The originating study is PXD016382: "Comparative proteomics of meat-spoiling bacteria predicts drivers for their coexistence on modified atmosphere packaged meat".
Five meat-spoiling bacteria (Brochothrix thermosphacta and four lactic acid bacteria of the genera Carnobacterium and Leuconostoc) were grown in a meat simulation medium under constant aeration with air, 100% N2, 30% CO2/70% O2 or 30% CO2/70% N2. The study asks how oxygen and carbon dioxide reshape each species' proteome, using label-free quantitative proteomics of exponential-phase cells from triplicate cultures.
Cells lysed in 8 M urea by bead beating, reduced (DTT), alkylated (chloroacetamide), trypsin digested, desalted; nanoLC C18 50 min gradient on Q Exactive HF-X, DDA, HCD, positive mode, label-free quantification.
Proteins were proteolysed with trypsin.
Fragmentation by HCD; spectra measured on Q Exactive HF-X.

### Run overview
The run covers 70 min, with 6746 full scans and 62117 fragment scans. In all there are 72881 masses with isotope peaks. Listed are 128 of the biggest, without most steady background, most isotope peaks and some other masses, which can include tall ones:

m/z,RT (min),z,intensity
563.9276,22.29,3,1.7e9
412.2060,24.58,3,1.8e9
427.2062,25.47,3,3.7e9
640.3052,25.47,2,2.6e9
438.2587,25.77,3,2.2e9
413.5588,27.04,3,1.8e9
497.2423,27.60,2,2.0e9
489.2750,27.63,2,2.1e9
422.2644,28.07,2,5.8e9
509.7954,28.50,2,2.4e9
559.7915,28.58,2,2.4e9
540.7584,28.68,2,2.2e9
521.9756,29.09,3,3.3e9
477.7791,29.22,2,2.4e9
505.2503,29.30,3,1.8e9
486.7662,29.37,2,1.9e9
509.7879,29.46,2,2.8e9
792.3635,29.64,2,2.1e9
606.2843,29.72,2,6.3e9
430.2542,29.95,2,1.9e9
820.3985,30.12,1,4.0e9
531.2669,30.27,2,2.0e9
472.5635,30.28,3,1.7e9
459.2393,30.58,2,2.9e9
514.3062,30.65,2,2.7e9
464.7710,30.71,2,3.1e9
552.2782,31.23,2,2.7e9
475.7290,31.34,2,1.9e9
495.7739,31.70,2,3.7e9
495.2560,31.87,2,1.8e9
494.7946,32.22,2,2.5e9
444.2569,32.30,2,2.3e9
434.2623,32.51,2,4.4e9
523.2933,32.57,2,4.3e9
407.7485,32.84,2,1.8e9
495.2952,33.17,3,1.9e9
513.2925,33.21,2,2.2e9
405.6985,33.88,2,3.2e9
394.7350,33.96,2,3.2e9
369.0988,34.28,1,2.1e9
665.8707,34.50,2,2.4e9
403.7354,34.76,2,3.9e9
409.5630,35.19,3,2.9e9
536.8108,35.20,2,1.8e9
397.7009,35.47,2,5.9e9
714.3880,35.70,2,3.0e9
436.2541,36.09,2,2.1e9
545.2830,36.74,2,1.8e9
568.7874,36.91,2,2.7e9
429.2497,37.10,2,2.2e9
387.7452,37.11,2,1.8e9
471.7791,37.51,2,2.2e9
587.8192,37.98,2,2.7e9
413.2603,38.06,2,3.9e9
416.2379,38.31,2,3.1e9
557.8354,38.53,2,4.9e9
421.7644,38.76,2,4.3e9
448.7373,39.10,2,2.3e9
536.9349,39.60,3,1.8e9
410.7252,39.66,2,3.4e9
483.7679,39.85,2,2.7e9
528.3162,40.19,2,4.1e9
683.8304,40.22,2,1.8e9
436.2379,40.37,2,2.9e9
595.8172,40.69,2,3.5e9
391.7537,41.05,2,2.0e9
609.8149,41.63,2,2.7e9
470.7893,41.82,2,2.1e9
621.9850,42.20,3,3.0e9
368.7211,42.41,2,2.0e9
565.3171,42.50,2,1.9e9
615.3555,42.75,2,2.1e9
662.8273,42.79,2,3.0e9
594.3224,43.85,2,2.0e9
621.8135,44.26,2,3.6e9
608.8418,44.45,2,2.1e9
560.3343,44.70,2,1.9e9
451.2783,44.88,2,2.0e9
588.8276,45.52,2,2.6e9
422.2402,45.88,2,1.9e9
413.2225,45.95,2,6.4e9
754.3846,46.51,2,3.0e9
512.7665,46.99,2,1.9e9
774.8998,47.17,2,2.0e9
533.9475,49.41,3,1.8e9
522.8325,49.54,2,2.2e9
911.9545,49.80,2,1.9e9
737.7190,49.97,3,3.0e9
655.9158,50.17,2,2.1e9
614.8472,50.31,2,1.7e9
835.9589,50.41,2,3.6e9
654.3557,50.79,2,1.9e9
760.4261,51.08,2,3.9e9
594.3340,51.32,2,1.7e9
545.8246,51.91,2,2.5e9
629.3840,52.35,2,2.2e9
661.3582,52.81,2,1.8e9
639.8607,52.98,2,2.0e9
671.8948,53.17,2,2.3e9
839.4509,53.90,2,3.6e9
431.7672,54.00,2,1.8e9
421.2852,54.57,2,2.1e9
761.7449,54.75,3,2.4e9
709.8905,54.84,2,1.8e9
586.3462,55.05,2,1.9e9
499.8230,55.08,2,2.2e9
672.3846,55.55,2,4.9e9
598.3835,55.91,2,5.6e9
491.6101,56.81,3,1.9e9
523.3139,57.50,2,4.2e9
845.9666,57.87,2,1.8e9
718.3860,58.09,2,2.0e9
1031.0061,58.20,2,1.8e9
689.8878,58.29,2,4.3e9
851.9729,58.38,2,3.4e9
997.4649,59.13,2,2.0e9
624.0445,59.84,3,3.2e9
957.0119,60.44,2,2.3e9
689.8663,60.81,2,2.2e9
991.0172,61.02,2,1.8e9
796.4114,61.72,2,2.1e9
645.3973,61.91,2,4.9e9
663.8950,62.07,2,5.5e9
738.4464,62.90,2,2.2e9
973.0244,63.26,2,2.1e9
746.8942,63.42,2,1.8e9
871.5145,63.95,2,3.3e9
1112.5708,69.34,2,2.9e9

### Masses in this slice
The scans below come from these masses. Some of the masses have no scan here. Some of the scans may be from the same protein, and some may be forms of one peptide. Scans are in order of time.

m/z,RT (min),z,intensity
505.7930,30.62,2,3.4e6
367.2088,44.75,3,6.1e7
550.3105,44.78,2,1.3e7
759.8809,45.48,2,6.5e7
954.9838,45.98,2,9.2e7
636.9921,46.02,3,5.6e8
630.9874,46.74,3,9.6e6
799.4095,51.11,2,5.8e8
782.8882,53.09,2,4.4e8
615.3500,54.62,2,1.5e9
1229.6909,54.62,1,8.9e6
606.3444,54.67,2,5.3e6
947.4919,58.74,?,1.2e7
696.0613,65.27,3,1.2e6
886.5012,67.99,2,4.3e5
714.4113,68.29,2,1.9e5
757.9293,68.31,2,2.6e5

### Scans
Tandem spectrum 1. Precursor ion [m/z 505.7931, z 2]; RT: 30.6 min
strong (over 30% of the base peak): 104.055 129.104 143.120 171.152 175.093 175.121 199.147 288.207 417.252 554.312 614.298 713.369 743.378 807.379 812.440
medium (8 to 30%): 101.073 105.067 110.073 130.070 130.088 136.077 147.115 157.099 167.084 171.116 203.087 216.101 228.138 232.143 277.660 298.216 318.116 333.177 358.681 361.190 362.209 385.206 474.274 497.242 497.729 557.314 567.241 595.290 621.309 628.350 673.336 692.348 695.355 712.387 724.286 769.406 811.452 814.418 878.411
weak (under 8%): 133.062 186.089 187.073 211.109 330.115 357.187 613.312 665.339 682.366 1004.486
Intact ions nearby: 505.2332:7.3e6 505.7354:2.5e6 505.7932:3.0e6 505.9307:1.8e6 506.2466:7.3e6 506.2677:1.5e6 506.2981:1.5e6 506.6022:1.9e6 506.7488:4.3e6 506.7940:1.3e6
Rank 1: VVVVQEAQ(-17.03)R
Certainty: 0.45
Other contenders: VVVVQ(-17.03)EAQR [0.25]
Protein: Alpha-ketoacid dehydrogenase subunit beta (CKN69_11245, A0A2R8A1G3), if the peptide is right
Peaks accounted for, assuming the first:
y1: 175.121
y3: 357.187
y5: 614.298
y6: 713.369
y7: 812.440
b2: 199.147
b3: 298.216
y6-H2O: 695.355
a2: 171.152
immonium Q: 101.073

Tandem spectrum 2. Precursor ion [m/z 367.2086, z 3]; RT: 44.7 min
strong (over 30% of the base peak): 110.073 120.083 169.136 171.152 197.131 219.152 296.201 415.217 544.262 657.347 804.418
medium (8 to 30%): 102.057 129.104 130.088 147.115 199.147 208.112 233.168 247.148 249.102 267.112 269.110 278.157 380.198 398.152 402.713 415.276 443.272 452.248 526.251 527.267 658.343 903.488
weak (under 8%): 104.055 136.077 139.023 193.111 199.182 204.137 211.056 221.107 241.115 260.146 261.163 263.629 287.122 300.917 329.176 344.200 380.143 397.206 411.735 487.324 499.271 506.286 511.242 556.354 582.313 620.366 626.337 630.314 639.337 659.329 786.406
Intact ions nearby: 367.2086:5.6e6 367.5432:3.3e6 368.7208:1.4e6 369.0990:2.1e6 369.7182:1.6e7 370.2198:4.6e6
Rank 1: PVVFLEHMK
Certainty: 0.99
Protein: Alpha-ketoacid dehydrogenase subunit beta (CKN69_11245, A0A2R8A1G3)
Peaks accounted for:
y1: 147.115
y2: 278.157
y3: 415.217
y3²⁺: 208.112
y4: 544.262
y5: 657.347
y5²⁺: 329.176
y6: 804.418
y6²⁺: 402.713
y7: 903.488
y7²⁺: 452.248
b2: 197.131
b3: 296.201
b4: 443.272
b5: 556.354
b7²⁺: 411.735
y1-H2O: 129.104
y1-NH3: 130.088
y2-H2O: 260.146
y3-H2O: 397.206
y4-H2O: 526.251
y4-H2O²⁺: 263.629
y5-H2O: 639.337
y6-H2O: 786.406
a2: 169.136
a4: 415.276
internal-VV-CO: 171.152
internal-VV: 199.147
internal-VF-CO: 219.152
internal-FL-CO: 233.168
internal-HM-CO: 241.115
internal-VF: 247.148
internal-EH-H2O: 249.102
internal-FL: 261.163
internal-EH: 267.112
internal-HM: 269.110
internal-EHM-H2O: 380.143
internal-LEH: 380.198
internal-EHM: 398.152
internal-LEHM: 511.242
internal-FLEH: 527.267
immonium E: 102.057
immonium M: 104.055
immonium H: 110.073
immonium F: 120.083

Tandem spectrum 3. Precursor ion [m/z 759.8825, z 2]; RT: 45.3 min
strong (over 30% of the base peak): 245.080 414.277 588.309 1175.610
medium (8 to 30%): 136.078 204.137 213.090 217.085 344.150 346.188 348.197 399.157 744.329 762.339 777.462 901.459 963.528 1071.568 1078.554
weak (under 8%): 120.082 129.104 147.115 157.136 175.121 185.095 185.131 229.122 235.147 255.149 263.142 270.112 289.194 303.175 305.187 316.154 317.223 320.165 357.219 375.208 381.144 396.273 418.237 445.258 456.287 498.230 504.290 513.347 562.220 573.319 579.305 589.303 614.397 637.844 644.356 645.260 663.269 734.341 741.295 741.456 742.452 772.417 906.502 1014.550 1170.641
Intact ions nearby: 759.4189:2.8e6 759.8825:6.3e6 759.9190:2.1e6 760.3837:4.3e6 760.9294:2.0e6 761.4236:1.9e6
Rank 1: DEVPDGEYTVPLGK
Certainty: 0.99
Protein: Alpha-ketoacid dehydrogenase subunit beta (CKN69_11245, A0A2R8A1G3)
Peaks accounted for:
y1: 147.115
y2: 204.137
y3: 317.223
y4: 414.277
y5: 513.347
y6: 614.397
y7: 777.462
y8: 906.502
y9: 963.528
y10: 1078.554
y11: 1175.610
y11²⁺: 588.309
y12²⁺: 637.844
b2: 245.080
b3: 344.150
y1-H2O: 129.104
y11-H2O²⁺: 579.305
a2: 217.085
a3: 316.154
internal-PD-CO: 185.095
internal-PD: 213.090
internal-EV: 229.122
internal-PDG: 270.112
internal-PDGE: 399.157
internal-PDGEY: 562.220
internal-PDGEYT: 663.269
immonium Y: 136.078
Apparently also in the isolation window: ALYVGIEQAQVGNR, charge 2, m/z 759.42; its peaks: y1 175.121, b2 185.131, y3 346.188, b3 348.197, y4 445.258, b5 504.290, y5 573.319, y6 644.356, y7 772.417, y8 901.459, y9 1014.550, y10 1071.568, y11 1170.641

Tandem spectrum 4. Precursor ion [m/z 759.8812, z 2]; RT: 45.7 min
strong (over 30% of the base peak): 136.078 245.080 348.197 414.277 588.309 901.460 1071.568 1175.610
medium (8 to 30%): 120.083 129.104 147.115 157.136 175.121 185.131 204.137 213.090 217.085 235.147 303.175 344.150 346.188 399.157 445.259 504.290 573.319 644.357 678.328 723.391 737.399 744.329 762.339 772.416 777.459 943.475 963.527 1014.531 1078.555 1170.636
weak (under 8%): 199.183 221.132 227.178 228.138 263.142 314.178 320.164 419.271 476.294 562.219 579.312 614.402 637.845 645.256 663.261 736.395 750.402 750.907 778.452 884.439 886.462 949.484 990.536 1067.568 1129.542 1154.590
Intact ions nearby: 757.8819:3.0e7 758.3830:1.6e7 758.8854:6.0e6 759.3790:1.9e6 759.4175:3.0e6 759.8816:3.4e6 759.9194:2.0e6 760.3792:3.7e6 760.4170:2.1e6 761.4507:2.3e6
Same precursor as scan 3 and at about the same time. The peaks in common include scan 3's y4, y6, y7, y9, y10, y11, y11²⁺ and y12²⁺.
Rank 1: DEVPDGEYTVPLGK
Certainty: 0.99
Protein: Alpha-ketoacid dehydrogenase subunit beta (CKN69_11245, A0A2R8A1G3)
Peaks accounted for:
y1: 147.115
y2: 204.137
y4: 414.277
y6: 614.402
y7: 777.459
y9: 963.527
y10: 1078.555
y11: 1175.610
y11²⁺: 588.309
y12²⁺: 637.845
b2: 245.080
b3: 344.150
y1-H2O: 129.104
a2: 217.085
internal-PD: 213.090
internal-PDGE: 399.157
internal-PDGEY: 562.219
immonium Y: 136.078
Apparently also in the isolation window: ALYVGIEQAQVGNR, charge 2, m/z 759.42; its peaks: y1 175.121, b2 185.131, y3 346.188, b3 348.197, y4 445.259, b5 504.290, y5 573.319, y6 644.357, y7 772.416, y8 901.460, y10 1071.568, y11 1170.636

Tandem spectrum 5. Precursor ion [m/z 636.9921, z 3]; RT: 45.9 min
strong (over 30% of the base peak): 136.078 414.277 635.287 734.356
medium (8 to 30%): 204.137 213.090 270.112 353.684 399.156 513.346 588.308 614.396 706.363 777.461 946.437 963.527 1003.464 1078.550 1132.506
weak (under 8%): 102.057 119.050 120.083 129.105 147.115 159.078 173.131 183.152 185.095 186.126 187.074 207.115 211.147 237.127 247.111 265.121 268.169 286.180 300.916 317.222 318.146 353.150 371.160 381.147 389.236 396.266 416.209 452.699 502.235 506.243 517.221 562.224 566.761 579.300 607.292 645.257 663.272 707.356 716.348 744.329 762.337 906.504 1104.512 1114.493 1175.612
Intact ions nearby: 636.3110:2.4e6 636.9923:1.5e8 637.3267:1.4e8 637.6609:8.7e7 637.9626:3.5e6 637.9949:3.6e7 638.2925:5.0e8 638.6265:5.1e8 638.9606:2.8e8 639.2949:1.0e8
Compared with scan 3, the neutral mass is about 390.20 Da heavier. Shared peaks include scan 3's y5, y6, y7, y8, y9, y10, y11 and y11²⁺. Shifted by that mass: that scan's b2 to 635.287 (b5 here), b3 to 734.356 (b6 here).
Rank 1: SFRDEVPDGEYTVPLGK
Certainty: 0.99
Protein: Alpha-ketoacid dehydrogenase subunit beta (CKN69_11245, A0A2R8A1G3)
Peaks accounted for:
y1: 147.115
y2: 204.137
y3: 317.222
y4: 414.277
y5: 513.346
y6: 614.396
y7: 777.461
y7²⁺: 389.236
y8: 906.504
y9: 963.527
y10: 1078.550
y11: 1175.612
y11²⁺: 588.308
b4: 506.243
b5: 635.287
b5²⁺: 318.146
b6: 734.356
b7²⁺: 416.209
b8: 946.437
b9: 1003.464
b9²⁺: 502.235
b10: 1132.506
b10²⁺: 566.761
y1-H2O: 129.105
y2-H2O: 186.126
y4-H2O: 396.266
y11-H2O²⁺: 579.300
b6-H2O: 716.348
b10-H2O: 1114.493
a2: 207.115
a5: 607.292
a6: 706.363
a10: 1104.512
internal-GE-CO: 159.078
internal-PL-CO: 183.152
internal-PD-CO: 185.095
internal-GE: 187.074
internal-PL: 211.147
internal-PD: 213.090
internal-YT-CO: 237.127
internal-YT-H2O: 247.111
internal-YT: 265.121
internal-PLG: 268.169
internal-PDG: 270.112
internal-PDGE: 399.156
internal-PDGEY: 562.224
internal-PDGEYT: 663.272
immonium E: 102.057
immonium F: 120.083
immonium Y: 136.078

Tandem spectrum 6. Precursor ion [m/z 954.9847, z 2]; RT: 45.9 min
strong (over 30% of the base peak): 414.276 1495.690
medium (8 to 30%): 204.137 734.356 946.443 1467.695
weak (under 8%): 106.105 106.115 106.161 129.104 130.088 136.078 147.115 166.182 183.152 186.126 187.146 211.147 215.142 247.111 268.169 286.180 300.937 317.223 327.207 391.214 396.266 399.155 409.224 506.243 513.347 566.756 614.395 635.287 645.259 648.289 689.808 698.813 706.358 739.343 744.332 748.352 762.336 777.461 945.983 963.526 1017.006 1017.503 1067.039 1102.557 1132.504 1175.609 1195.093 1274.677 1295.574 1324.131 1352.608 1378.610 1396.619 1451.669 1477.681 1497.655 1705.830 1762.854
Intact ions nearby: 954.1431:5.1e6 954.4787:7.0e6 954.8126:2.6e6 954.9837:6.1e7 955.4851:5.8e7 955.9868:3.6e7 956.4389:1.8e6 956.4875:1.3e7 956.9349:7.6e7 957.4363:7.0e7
Same neutral mass as scan 5, in a different charge state and at about the same time. Shared peaks include that scan's y2, y3, y4, y5, y6, y7, y9 and y11.
Rank 1: SFRDEVPDGEYTVPLGK
Certainty: 0.99
Protein: Alpha-ketoacid dehydrogenase subunit beta (CKN69_11245, A0A2R8A1G3)
Peaks accounted for:
y1: 147.115
y2: 204.137
y3: 317.223
y4: 414.276
y5: 513.347
y6: 614.395
y7: 777.461
y9: 963.526
y11: 1175.609
y12: 1274.677
b3: 391.214
b4: 506.243
b5: 635.287
b6: 734.356
b8: 946.443
b10: 1132.504
b10²⁺: 566.756
b11: 1295.574
b11²⁺: 648.289
b12: 1396.619
b12²⁺: 698.813
b13: 1495.690
b13²⁺: 748.352
b15: 1705.830
b16: 1762.854
y1-H2O: 129.104
y1-NH3: 130.088
y2-H2O: 186.126
y4-H2O: 396.266
b12-H2O: 1378.610
b12-H2O²⁺: 689.808
b13-H2O: 1477.681
b13-H2O²⁺: 739.343
a6: 706.358
a13: 1467.695
prec-H2O²⁺: 945.983
internal-PL-CO: 183.152
internal-PL: 211.147
internal-PLG: 268.169
internal-PDGE: 399.155
immonium Y: 136.078

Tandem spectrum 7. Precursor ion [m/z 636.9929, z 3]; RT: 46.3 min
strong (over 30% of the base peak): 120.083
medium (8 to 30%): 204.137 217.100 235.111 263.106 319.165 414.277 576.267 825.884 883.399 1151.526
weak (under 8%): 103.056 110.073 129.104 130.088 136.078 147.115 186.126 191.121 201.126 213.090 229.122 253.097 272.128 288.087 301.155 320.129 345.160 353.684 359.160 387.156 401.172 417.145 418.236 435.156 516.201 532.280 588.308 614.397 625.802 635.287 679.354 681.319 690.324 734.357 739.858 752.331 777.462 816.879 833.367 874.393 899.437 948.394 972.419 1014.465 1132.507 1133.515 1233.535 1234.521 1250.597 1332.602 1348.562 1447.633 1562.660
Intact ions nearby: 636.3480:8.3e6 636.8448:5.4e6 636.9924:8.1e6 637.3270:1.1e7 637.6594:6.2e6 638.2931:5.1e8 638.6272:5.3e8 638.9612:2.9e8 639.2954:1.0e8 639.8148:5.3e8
Same neutral mass as scan 6, in a different charge state and at about the same time. The peaks in common include that scan's b5, b6, b10, y1, y2, y4, y6 and y7.
Rank 1: SFRDEVPDGEYTVPLGK
Certainty: 0.99
Protein: Alpha-ketoacid dehydrogenase subunit beta (CKN69_11245, A0A2R8A1G3)
Peaks accounted for:
y1: 147.115
y2: 204.137
y4: 414.277
y6: 614.397
y7: 777.462
y11²⁺: 588.308
b2: 235.111
b5: 635.287
b6: 734.357
b10: 1132.507
y1-H2O: 129.104
y1-NH3: 130.088
y2-H2O: 186.126
b2-H2O: 217.100
internal-TV: 201.126
internal-PD: 213.090
internal-EV: 229.122
immonium F: 120.083
immonium Y: 136.078

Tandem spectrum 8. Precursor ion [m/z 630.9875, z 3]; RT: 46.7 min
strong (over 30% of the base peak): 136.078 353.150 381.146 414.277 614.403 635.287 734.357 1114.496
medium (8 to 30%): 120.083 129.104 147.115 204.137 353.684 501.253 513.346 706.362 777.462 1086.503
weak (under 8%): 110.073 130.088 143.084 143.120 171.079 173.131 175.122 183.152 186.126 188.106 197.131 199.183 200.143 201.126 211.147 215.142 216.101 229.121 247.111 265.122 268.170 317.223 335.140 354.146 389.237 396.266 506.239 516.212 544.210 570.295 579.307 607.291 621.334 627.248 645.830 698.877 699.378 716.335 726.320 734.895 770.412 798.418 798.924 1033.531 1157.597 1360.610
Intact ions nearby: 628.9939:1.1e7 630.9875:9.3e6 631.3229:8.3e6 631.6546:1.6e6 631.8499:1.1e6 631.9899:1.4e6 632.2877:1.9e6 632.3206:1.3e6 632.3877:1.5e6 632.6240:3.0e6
Relative to scan 5, this peptide measures about 18.01 Da lighter. Recurring here: scan 5's b6, y1, y2, y3, y4, y5, y7 and y7²⁺. Moved by the same mass, divided by the ion's charge: that scan's b10 to 1114.496, y11 to 1157.597, y11²⁺ to 579.307.
Rank 1: SFRDEVPD(-18.01)GEYTVPLGK
Certainty: 0.60
Other contenders: SFRDEVPDGE(-18.01)YTVPLGK [0.30]
Protein: Alpha-ketoacid dehydrogenase subunit beta (CKN69_11245, A0A2R8A1G3)
Peaks accounted for, assuming the first:
y1: 147.115
y2: 204.137
y3: 317.223
y4: 414.277
y5: 513.346
y7: 777.462
y7²⁺: 389.237
y11: 1157.597
y11²⁺: 579.307
b4: 506.239
b5: 635.287
b6: 734.357
b10: 1114.496
y1-H2O: 129.104
y1-NH3: 130.088
y2-H2O: 186.126
y4-H2O: 396.266
y11-H2O²⁺: 570.295
b12-H2O: 1360.610
a5: 607.291
a6: 706.362
a10: 1086.503
internal-TV-CO: 173.131
internal-PL-CO: 183.152
internal-VP: 197.131
internal-TV: 201.126
internal-PL: 211.147
internal-EV: 229.121
internal-YT-H2O: 247.111
internal-YT: 265.122
internal-PLG: 268.170
internal-PD(-18.01)GE: 381.146
internal-PD(-18.01)GEY: 544.210
immonium F: 120.083
immonium Y: 136.078

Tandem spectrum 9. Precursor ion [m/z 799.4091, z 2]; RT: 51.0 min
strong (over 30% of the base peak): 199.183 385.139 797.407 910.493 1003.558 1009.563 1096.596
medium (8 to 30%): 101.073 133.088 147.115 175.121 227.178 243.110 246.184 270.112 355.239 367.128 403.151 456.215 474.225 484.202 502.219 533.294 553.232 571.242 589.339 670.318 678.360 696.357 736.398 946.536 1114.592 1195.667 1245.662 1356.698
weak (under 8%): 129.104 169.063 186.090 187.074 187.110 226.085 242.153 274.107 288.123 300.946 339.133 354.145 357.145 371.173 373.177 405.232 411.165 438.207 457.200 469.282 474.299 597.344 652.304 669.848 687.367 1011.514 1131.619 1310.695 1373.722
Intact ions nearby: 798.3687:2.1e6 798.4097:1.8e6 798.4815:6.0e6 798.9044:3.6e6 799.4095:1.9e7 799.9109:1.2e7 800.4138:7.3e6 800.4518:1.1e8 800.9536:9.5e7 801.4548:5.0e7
Rank 1: EGTDVSVITYGAMVR
Certainty: 0.99
Protein: Alpha-ketoacid dehydrogenase subunit beta (CKN69_11245, A0A2R8A1G3)
Peaks accounted for:
y1: 175.121
y3: 405.232
y5: 533.294
y6: 696.357
y7: 797.407
y8: 910.493
y9: 1009.563
y10: 1096.596
y11: 1195.667
y12: 1310.695
b2: 187.074
b3: 288.123
b4: 403.151
b5: 502.219
b2-H2O: 169.063
b3-H2O: 270.112
b4-H2O: 385.139
b6-H2O: 571.242
b7-H2O: 670.318
a5: 474.225
internal-VS: 187.110
internal-GTD: 274.107
internal-GTDV: 373.177

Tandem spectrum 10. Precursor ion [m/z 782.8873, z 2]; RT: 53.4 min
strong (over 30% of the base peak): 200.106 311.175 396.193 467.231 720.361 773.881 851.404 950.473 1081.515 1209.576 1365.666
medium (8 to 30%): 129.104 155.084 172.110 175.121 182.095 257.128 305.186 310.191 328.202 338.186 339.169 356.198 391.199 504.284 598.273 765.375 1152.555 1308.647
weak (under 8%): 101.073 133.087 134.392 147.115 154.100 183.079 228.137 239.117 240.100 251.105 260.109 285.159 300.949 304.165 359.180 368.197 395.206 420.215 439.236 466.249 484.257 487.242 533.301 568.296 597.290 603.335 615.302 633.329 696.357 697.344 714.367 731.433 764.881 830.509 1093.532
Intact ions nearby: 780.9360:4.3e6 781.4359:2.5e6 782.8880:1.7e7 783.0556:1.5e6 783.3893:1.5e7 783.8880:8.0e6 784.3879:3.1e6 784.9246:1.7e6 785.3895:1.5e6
Rank 1: QAGVGAMVMSEISER
Certainty: 0.99
Protein: Alpha-ketoacid dehydrogenase subunit beta (CKN69_11245, A0A2R8A1G3)
Peaks accounted for:
y1: 175.121
y2: 304.165
y3: 391.199
y4: 504.284
y5: 633.329
y6: 720.361
y7: 851.404
y8: 950.473
y9: 1081.515
y10: 1152.555
y11: 1209.576
y12: 1308.647
y13: 1365.666
b2: 200.106
b3: 257.128
b4: 356.198
b6: 484.257
b7: 615.302
b8: 714.367
b2-H2O: 182.095
b2-NH3: 183.079
b3-H2O: 239.117
b3-NH3: 240.100
b4-H2O: 338.186
b4-NH3: 339.169
b5-H2O: 395.206
b5-NH3: 396.193
b6-H2O: 466.249
b6-NH3: 467.231
b7-H2O: 597.290
b7-NH3: 598.273
b8-H2O: 696.357
b8-NH3: 697.344
a1: 101.073
a2: 172.110
a4: 328.202
prec-H2O²⁺: 773.881
internal-AGV: 228.137
internal-GAM: 260.109
internal-AGVG: 285.159
internal-VGAM: 359.180

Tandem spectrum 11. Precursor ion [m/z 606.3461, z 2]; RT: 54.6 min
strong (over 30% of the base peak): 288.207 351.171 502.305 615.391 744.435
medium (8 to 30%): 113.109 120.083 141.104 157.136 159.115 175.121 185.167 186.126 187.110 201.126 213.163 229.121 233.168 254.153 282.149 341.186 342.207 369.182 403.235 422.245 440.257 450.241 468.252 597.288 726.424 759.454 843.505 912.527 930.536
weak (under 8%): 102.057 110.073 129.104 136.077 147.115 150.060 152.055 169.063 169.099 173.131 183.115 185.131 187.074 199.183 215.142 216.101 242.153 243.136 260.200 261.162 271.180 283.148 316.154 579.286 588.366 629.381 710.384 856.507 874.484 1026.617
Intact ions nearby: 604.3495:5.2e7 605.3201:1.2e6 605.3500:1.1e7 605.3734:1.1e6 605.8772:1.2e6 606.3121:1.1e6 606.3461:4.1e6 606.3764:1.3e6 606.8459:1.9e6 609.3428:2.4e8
Rank 1: (-18.01)-EGISVEIVDLR
Certainty: 0.70
Protein: Alpha-ketoacid dehydrogenase subunit beta (CKN69_11245, A0A2R8A1G3), if the peptide is right
Peaks accounted for:
y1: 175.121
y2: 288.207
y3: 403.235
y4: 502.305
y5: 615.391
y6: 744.435
y7: 843.505
y8: 930.536
b2: 169.063
b3: 282.149
b4: 369.182
b5: 468.252
b7: 710.384
y2-NH3: 271.180
y6-H2O: 726.424
y8-H2O: 912.527
b4-H2O: 351.171
b5-H2O: 450.241
b6-H2O: 579.286
a3: 254.153
a4: 341.186
a5: 440.257
internal-SV-CO: 159.115
internal-SV-H2O: 169.099
internal-IS-CO: 173.131
internal-IS-H2O: 183.115
internal-IV-CO: 185.167
internal-SV: 187.110
internal-IS: 201.126
internal-IV: 213.163
internal-EI-CO: 215.142
internal-VE: 229.121
internal-EI: 243.136
internal-SVE: 316.154
internal-VEI: 342.207
immonium E: 102.057

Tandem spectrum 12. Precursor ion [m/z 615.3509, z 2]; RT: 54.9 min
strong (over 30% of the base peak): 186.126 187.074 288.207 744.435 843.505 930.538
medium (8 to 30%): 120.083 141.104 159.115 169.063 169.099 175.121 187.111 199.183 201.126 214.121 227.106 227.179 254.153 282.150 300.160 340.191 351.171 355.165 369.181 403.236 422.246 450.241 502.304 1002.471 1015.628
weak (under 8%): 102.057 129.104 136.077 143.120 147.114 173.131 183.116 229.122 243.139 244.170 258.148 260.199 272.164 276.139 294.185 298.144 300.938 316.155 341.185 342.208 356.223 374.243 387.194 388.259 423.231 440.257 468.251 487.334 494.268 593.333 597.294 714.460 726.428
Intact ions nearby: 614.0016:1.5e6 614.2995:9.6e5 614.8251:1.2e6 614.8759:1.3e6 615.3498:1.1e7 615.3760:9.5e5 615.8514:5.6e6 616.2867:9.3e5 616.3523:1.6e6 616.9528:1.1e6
Rank 1: EGISVEIVDLR
Certainty: 0.99
Protein: Alpha-ketoacid dehydrogenase subunit beta (CKN69_11245, A0A2R8A1G3)
Peaks accounted for:
y1: 175.121
y2: 288.207
y3: 403.236
y4: 502.304
y6: 744.435
y7: 843.505
y8: 930.538
b2: 187.074
b3: 300.160
b4: 387.194
y6-H2O: 726.428
b2-H2O: 169.063
b3-H2O: 282.150
b4-H2O: 369.181
b5-H2O: 468.251
b6-H2O: 597.294
a1: 102.057
a3: 272.164
internal-SV-CO: 159.115
internal-SV-H2O: 169.099
internal-IS-CO: 173.131
internal-IS-H2O: 183.116
internal-SV: 187.111
internal-IS: 201.126
internal-VE: 229.122
internal-EI: 243.139
internal-GIS: 258.148
internal-SVE-H2O: 298.144
internal-SVE: 316.155
Apparently also in the isolation window: IIDYMVAEFK, charge 2, m/z 614.83; its peaks: y1 147.114, b2 227.179, y2 294.185, b3 342.208, y3 423.231, y4 494.268, y5 593.333, y8 1002.471

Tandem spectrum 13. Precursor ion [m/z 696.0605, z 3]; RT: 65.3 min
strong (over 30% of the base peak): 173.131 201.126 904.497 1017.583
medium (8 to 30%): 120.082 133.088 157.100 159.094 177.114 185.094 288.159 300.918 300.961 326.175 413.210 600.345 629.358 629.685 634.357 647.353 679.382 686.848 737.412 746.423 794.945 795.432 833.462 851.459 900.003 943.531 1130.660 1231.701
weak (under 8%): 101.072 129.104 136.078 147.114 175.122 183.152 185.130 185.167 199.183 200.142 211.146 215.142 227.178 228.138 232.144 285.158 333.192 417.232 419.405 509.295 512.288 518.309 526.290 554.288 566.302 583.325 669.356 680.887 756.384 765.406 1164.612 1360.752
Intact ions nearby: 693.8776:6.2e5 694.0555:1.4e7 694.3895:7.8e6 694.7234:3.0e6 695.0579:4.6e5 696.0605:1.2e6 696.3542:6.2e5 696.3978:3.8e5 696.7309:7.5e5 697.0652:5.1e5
Rank 1: TVSPLDIETIIASVEK(+57.02)TGR
Certainty: 0.90
Protein: Alpha-ketoacid dehydrogenase subunit beta (CKN69_11245, A0A2R8A1G3)
Peaks accounted for:
y1: 175.122
y2: 232.144
y3: 333.192
y4: 518.309
y5: 647.353
y6: 746.423
y7: 833.462
y7²⁺: 417.232
y8: 904.497
y9: 1017.583
y9²⁺: 509.295
y10: 1130.660
y11: 1231.701
y12: 1360.752
y12²⁺: 680.887
y13²⁺: 737.412
y14²⁺: 794.945
y15²⁺: 851.459
y16²⁺: 900.003
y16³⁺: 600.345
y17²⁺: 943.531
b2: 201.126
b3: 288.159
a2: 173.131
internal-SP-CO: 157.100
internal-PL-CO: 183.152
internal-SP: 185.094
internal-IA: 185.130
internal-II-CO: 199.183
internal-PL: 211.146
internal-TI: 215.142
internal-II: 227.178
internal-PLD: 326.175
internal-SPLD: 413.210
internal-PLDIET: 669.356

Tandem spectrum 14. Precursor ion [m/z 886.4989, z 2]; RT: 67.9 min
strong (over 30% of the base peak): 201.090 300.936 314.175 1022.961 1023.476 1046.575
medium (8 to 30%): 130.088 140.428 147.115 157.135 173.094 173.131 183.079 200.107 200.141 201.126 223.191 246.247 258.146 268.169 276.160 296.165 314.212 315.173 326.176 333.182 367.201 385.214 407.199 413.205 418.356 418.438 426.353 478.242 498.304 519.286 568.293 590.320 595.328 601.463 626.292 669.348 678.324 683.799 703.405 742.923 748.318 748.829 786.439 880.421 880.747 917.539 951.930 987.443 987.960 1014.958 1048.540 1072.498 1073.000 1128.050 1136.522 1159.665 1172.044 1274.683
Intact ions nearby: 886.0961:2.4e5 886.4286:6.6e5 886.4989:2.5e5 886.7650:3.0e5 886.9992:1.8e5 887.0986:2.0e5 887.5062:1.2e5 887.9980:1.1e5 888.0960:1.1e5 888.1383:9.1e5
Compared with scan 13, the neutral mass is about 314.18 Da lighter. The peaks in common include scan 13's b2. Shifted by that mass: that scan's y5 to 333.182 (y2 here), y7 to 519.286 (y4 here), y8 to 590.320 (y5 here), y9 to 703.405 (y6 here), y11 to 917.539 (y8 here).
Rank 1: TVSPLDIETIIASVE(+57.02)K
Certainty: 0.70
Protein: Alpha-ketoacid dehydrogenase subunit beta (CKN69_11245, A0A2R8A1G3), if the peptide is right
Peaks accounted for:
y1: 147.115
y2: 333.182
y4: 519.286
y5: 590.320
y6: 703.405
y8: 917.539
y9: 1046.575
y10: 1159.665
y11: 1274.683
y13²⁺: 742.923
y14²⁺: 786.439
b2: 201.126
b4: 385.214
b5: 498.304
y1-NH3: 130.088
y2-H2O: 315.173
b4-H2O: 367.201
a2: 173.131
internal-ASV: 258.146
internal-PLD: 326.176
internal-SPLD: 413.205
internal-PLDIET: 669.348

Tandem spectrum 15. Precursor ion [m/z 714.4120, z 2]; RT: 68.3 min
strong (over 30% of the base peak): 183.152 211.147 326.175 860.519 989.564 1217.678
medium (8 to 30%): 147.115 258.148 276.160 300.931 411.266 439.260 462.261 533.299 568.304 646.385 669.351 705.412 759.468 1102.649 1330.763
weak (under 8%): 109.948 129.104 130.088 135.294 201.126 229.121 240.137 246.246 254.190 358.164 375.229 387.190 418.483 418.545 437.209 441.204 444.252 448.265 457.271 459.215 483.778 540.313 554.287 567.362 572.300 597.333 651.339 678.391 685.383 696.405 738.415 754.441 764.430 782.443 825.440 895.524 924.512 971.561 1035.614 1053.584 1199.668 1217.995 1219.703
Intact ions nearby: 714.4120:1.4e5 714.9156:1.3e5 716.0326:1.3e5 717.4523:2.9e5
Rank 1: PLDIETIIASVEK
Certainty: 0.99
Protein: Alpha-ketoacid dehydrogenase subunit beta (CKN69_11245, A0A2R8A1G3)
Peaks accounted for:
y1: 147.115
y2: 276.160
y3: 375.229
y4: 462.261
y5: 533.299
y6: 646.385
y7: 759.468
y8: 860.519
y9: 989.564
y10: 1102.649
y11: 1217.678
y12: 1330.763
b2: 211.147
b3: 326.175
b4: 439.260
b5: 568.304
b6: 669.351
b7: 782.443
b8: 895.524
y1-H2O: 129.104
y1-NH3: 130.088
y2-H2O: 258.148
y4-H2O: 444.252
y9-H2O: 971.561
y11-H2O: 1199.668
b6-H2O: 651.339
b7-H2O: 764.430
a2: 183.152
a4: 411.266
a5: 540.313
a7: 754.441
prec-H2O²⁺: 705.412
internal-LD-CO: 201.126
internal-LD: 229.121
internal-DIE: 358.164
internal-ASVE: 387.190
internal-IETI: 457.271
internal-DIET: 459.215

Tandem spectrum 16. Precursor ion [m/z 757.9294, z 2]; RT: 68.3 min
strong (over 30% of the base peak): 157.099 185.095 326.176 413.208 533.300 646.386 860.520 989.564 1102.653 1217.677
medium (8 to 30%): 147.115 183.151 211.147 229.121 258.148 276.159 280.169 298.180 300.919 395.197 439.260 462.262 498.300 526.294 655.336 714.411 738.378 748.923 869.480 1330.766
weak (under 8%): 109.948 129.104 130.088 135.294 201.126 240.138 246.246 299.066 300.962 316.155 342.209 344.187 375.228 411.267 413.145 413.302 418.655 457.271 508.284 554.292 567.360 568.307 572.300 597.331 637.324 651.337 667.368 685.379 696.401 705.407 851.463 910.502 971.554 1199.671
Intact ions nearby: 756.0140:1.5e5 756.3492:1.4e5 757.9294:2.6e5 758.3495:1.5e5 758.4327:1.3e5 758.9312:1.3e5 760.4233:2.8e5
Compared with scan 15, the neutral mass is about 87.03 Da heavier. The two peak together, so the shorter may have broken off the longer in the ion source. Recurring here: scan 15's y4, y5, y6, y8, y9, y10, y11 and y12. Moved by the same mass: that scan's b2 to 298.180 (b3 here), b3 to 413.208 (b4 here), b4 to 526.294 (b5 here), b5 to 655.336 (b6 here), b7 to 869.480 (b8 here).
Rank 1: SPLDIETIIASVEK
Certainty: 0.99
Protein: Alpha-ketoacid dehydrogenase subunit beta (CKN69_11245, A0A2R8A1G3)
Peaks accounted for:
y1: 147.115
y2: 276.159
y3: 375.228
y4: 462.262
y5: 533.300
y6: 646.386
y8: 860.520
y9: 989.564
y10: 1102.653
y11: 1217.677
y12: 1330.766
y13²⁺: 714.411
b2: 185.095
b3: 298.180
b4: 413.208
b5: 526.294
b6: 655.336
b8: 869.480
y1-H2O: 129.104
y1-NH3: 130.088
y2-H2O: 258.148
y9-H2O: 971.554
y11-H2O: 1199.671
y13-H2O²⁺: 705.407
b3-H2O: 280.169
b4-H2O: 395.197
b5-H2O: 508.284
b6-H2O: 637.324
b7-H2O: 738.378
b8-H2O: 851.463
a2: 157.099
a5: 498.300
prec-H2O²⁺: 748.923
internal-PL-CO: 183.151
internal-LD-CO: 201.126
internal-PL: 211.147
internal-LD: 229.121
internal-SVE: 316.155
internal-PLD: 326.176
internal-LDI: 342.209
internal-IET: 344.187
internal-PLDI: 439.260
internal-IETI: 457.271
internal-PLDIE: 568.307

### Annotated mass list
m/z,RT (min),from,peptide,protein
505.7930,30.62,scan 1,VVVVQEAQ(-17.03)R (only a guess),"Alpha-ketoacid dehydrogenase subunit beta (A0A2R8A1G3), if the peptide is right"
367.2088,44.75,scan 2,PVVFLEHMK,Alpha-ketoacid dehydrogenase subunit beta (A0A2R8A1G3)
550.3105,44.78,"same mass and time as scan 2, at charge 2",PVVFLEHMK,Alpha-ketoacid dehydrogenase subunit beta (A0A2R8A1G3)
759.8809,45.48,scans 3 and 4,DEVPDGEYTVPLGK,Alpha-ketoacid dehydrogenase subunit beta (A0A2R8A1G3)
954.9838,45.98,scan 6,SFRDEVPDGEYTVPLGK,Alpha-ketoacid dehydrogenase subunit beta (A0A2R8A1G3)
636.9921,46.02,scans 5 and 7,SFRDEVPDGEYTVPLGK,Alpha-ketoacid dehydrogenase subunit beta (A0A2R8A1G3)
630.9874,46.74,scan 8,SFRDEVPD(-18.01)GEYTVPLGK (site uncertain),Alpha-ketoacid dehydrogenase subunit beta (A0A2R8A1G3)
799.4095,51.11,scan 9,EGTDVSVITYGAMVR,Alpha-ketoacid dehydrogenase subunit beta (A0A2R8A1G3)
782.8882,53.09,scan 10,QAGVGAMVMSEISER,Alpha-ketoacid dehydrogenase subunit beta (A0A2R8A1G3)
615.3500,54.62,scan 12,EGISVEIVDLR,Alpha-ketoacid dehydrogenase subunit beta (A0A2R8A1G3)
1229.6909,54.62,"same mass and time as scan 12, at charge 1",EGISVEIVDLR,Alpha-ketoacid dehydrogenase subunit beta (A0A2R8A1G3)
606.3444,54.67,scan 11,(-18.01)-EGISVEIVDLR (uncertain),"Alpha-ketoacid dehydrogenase subunit beta (A0A2R8A1G3), if the peptide is right"
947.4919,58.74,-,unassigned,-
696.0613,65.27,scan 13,TVSPLDIETIIASVEK(+57.02)TGR,Alpha-ketoacid dehydrogenase subunit beta (A0A2R8A1G3)
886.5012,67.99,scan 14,TVSPLDIETIIASVE(+57.02)K (uncertain),"Alpha-ketoacid dehydrogenase subunit beta (A0A2R8A1G3), if the peptide is right"
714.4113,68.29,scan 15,PLDIETIIASVEK,Alpha-ketoacid dehydrogenase subunit beta (A0A2R8A1G3)
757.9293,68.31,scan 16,SPLDIETIIASVEK,Alpha-ketoacid dehydrogenase subunit beta (A0A2R8A1G3)

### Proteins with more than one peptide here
- Scans 2, 3, 4, 5, 6, 7, 8, 9, 10, 12, 13, 15 and 16: 9 peptides of Alpha-ketoacid dehydrogenase subunit beta (CKN69_11245, A0A2R8A1G3). These scans cover residues 167-175, 179-195, 201-215, 227-256 and 266-280 of its 325 residues. Scans 1, 11 and 14 may belong here too.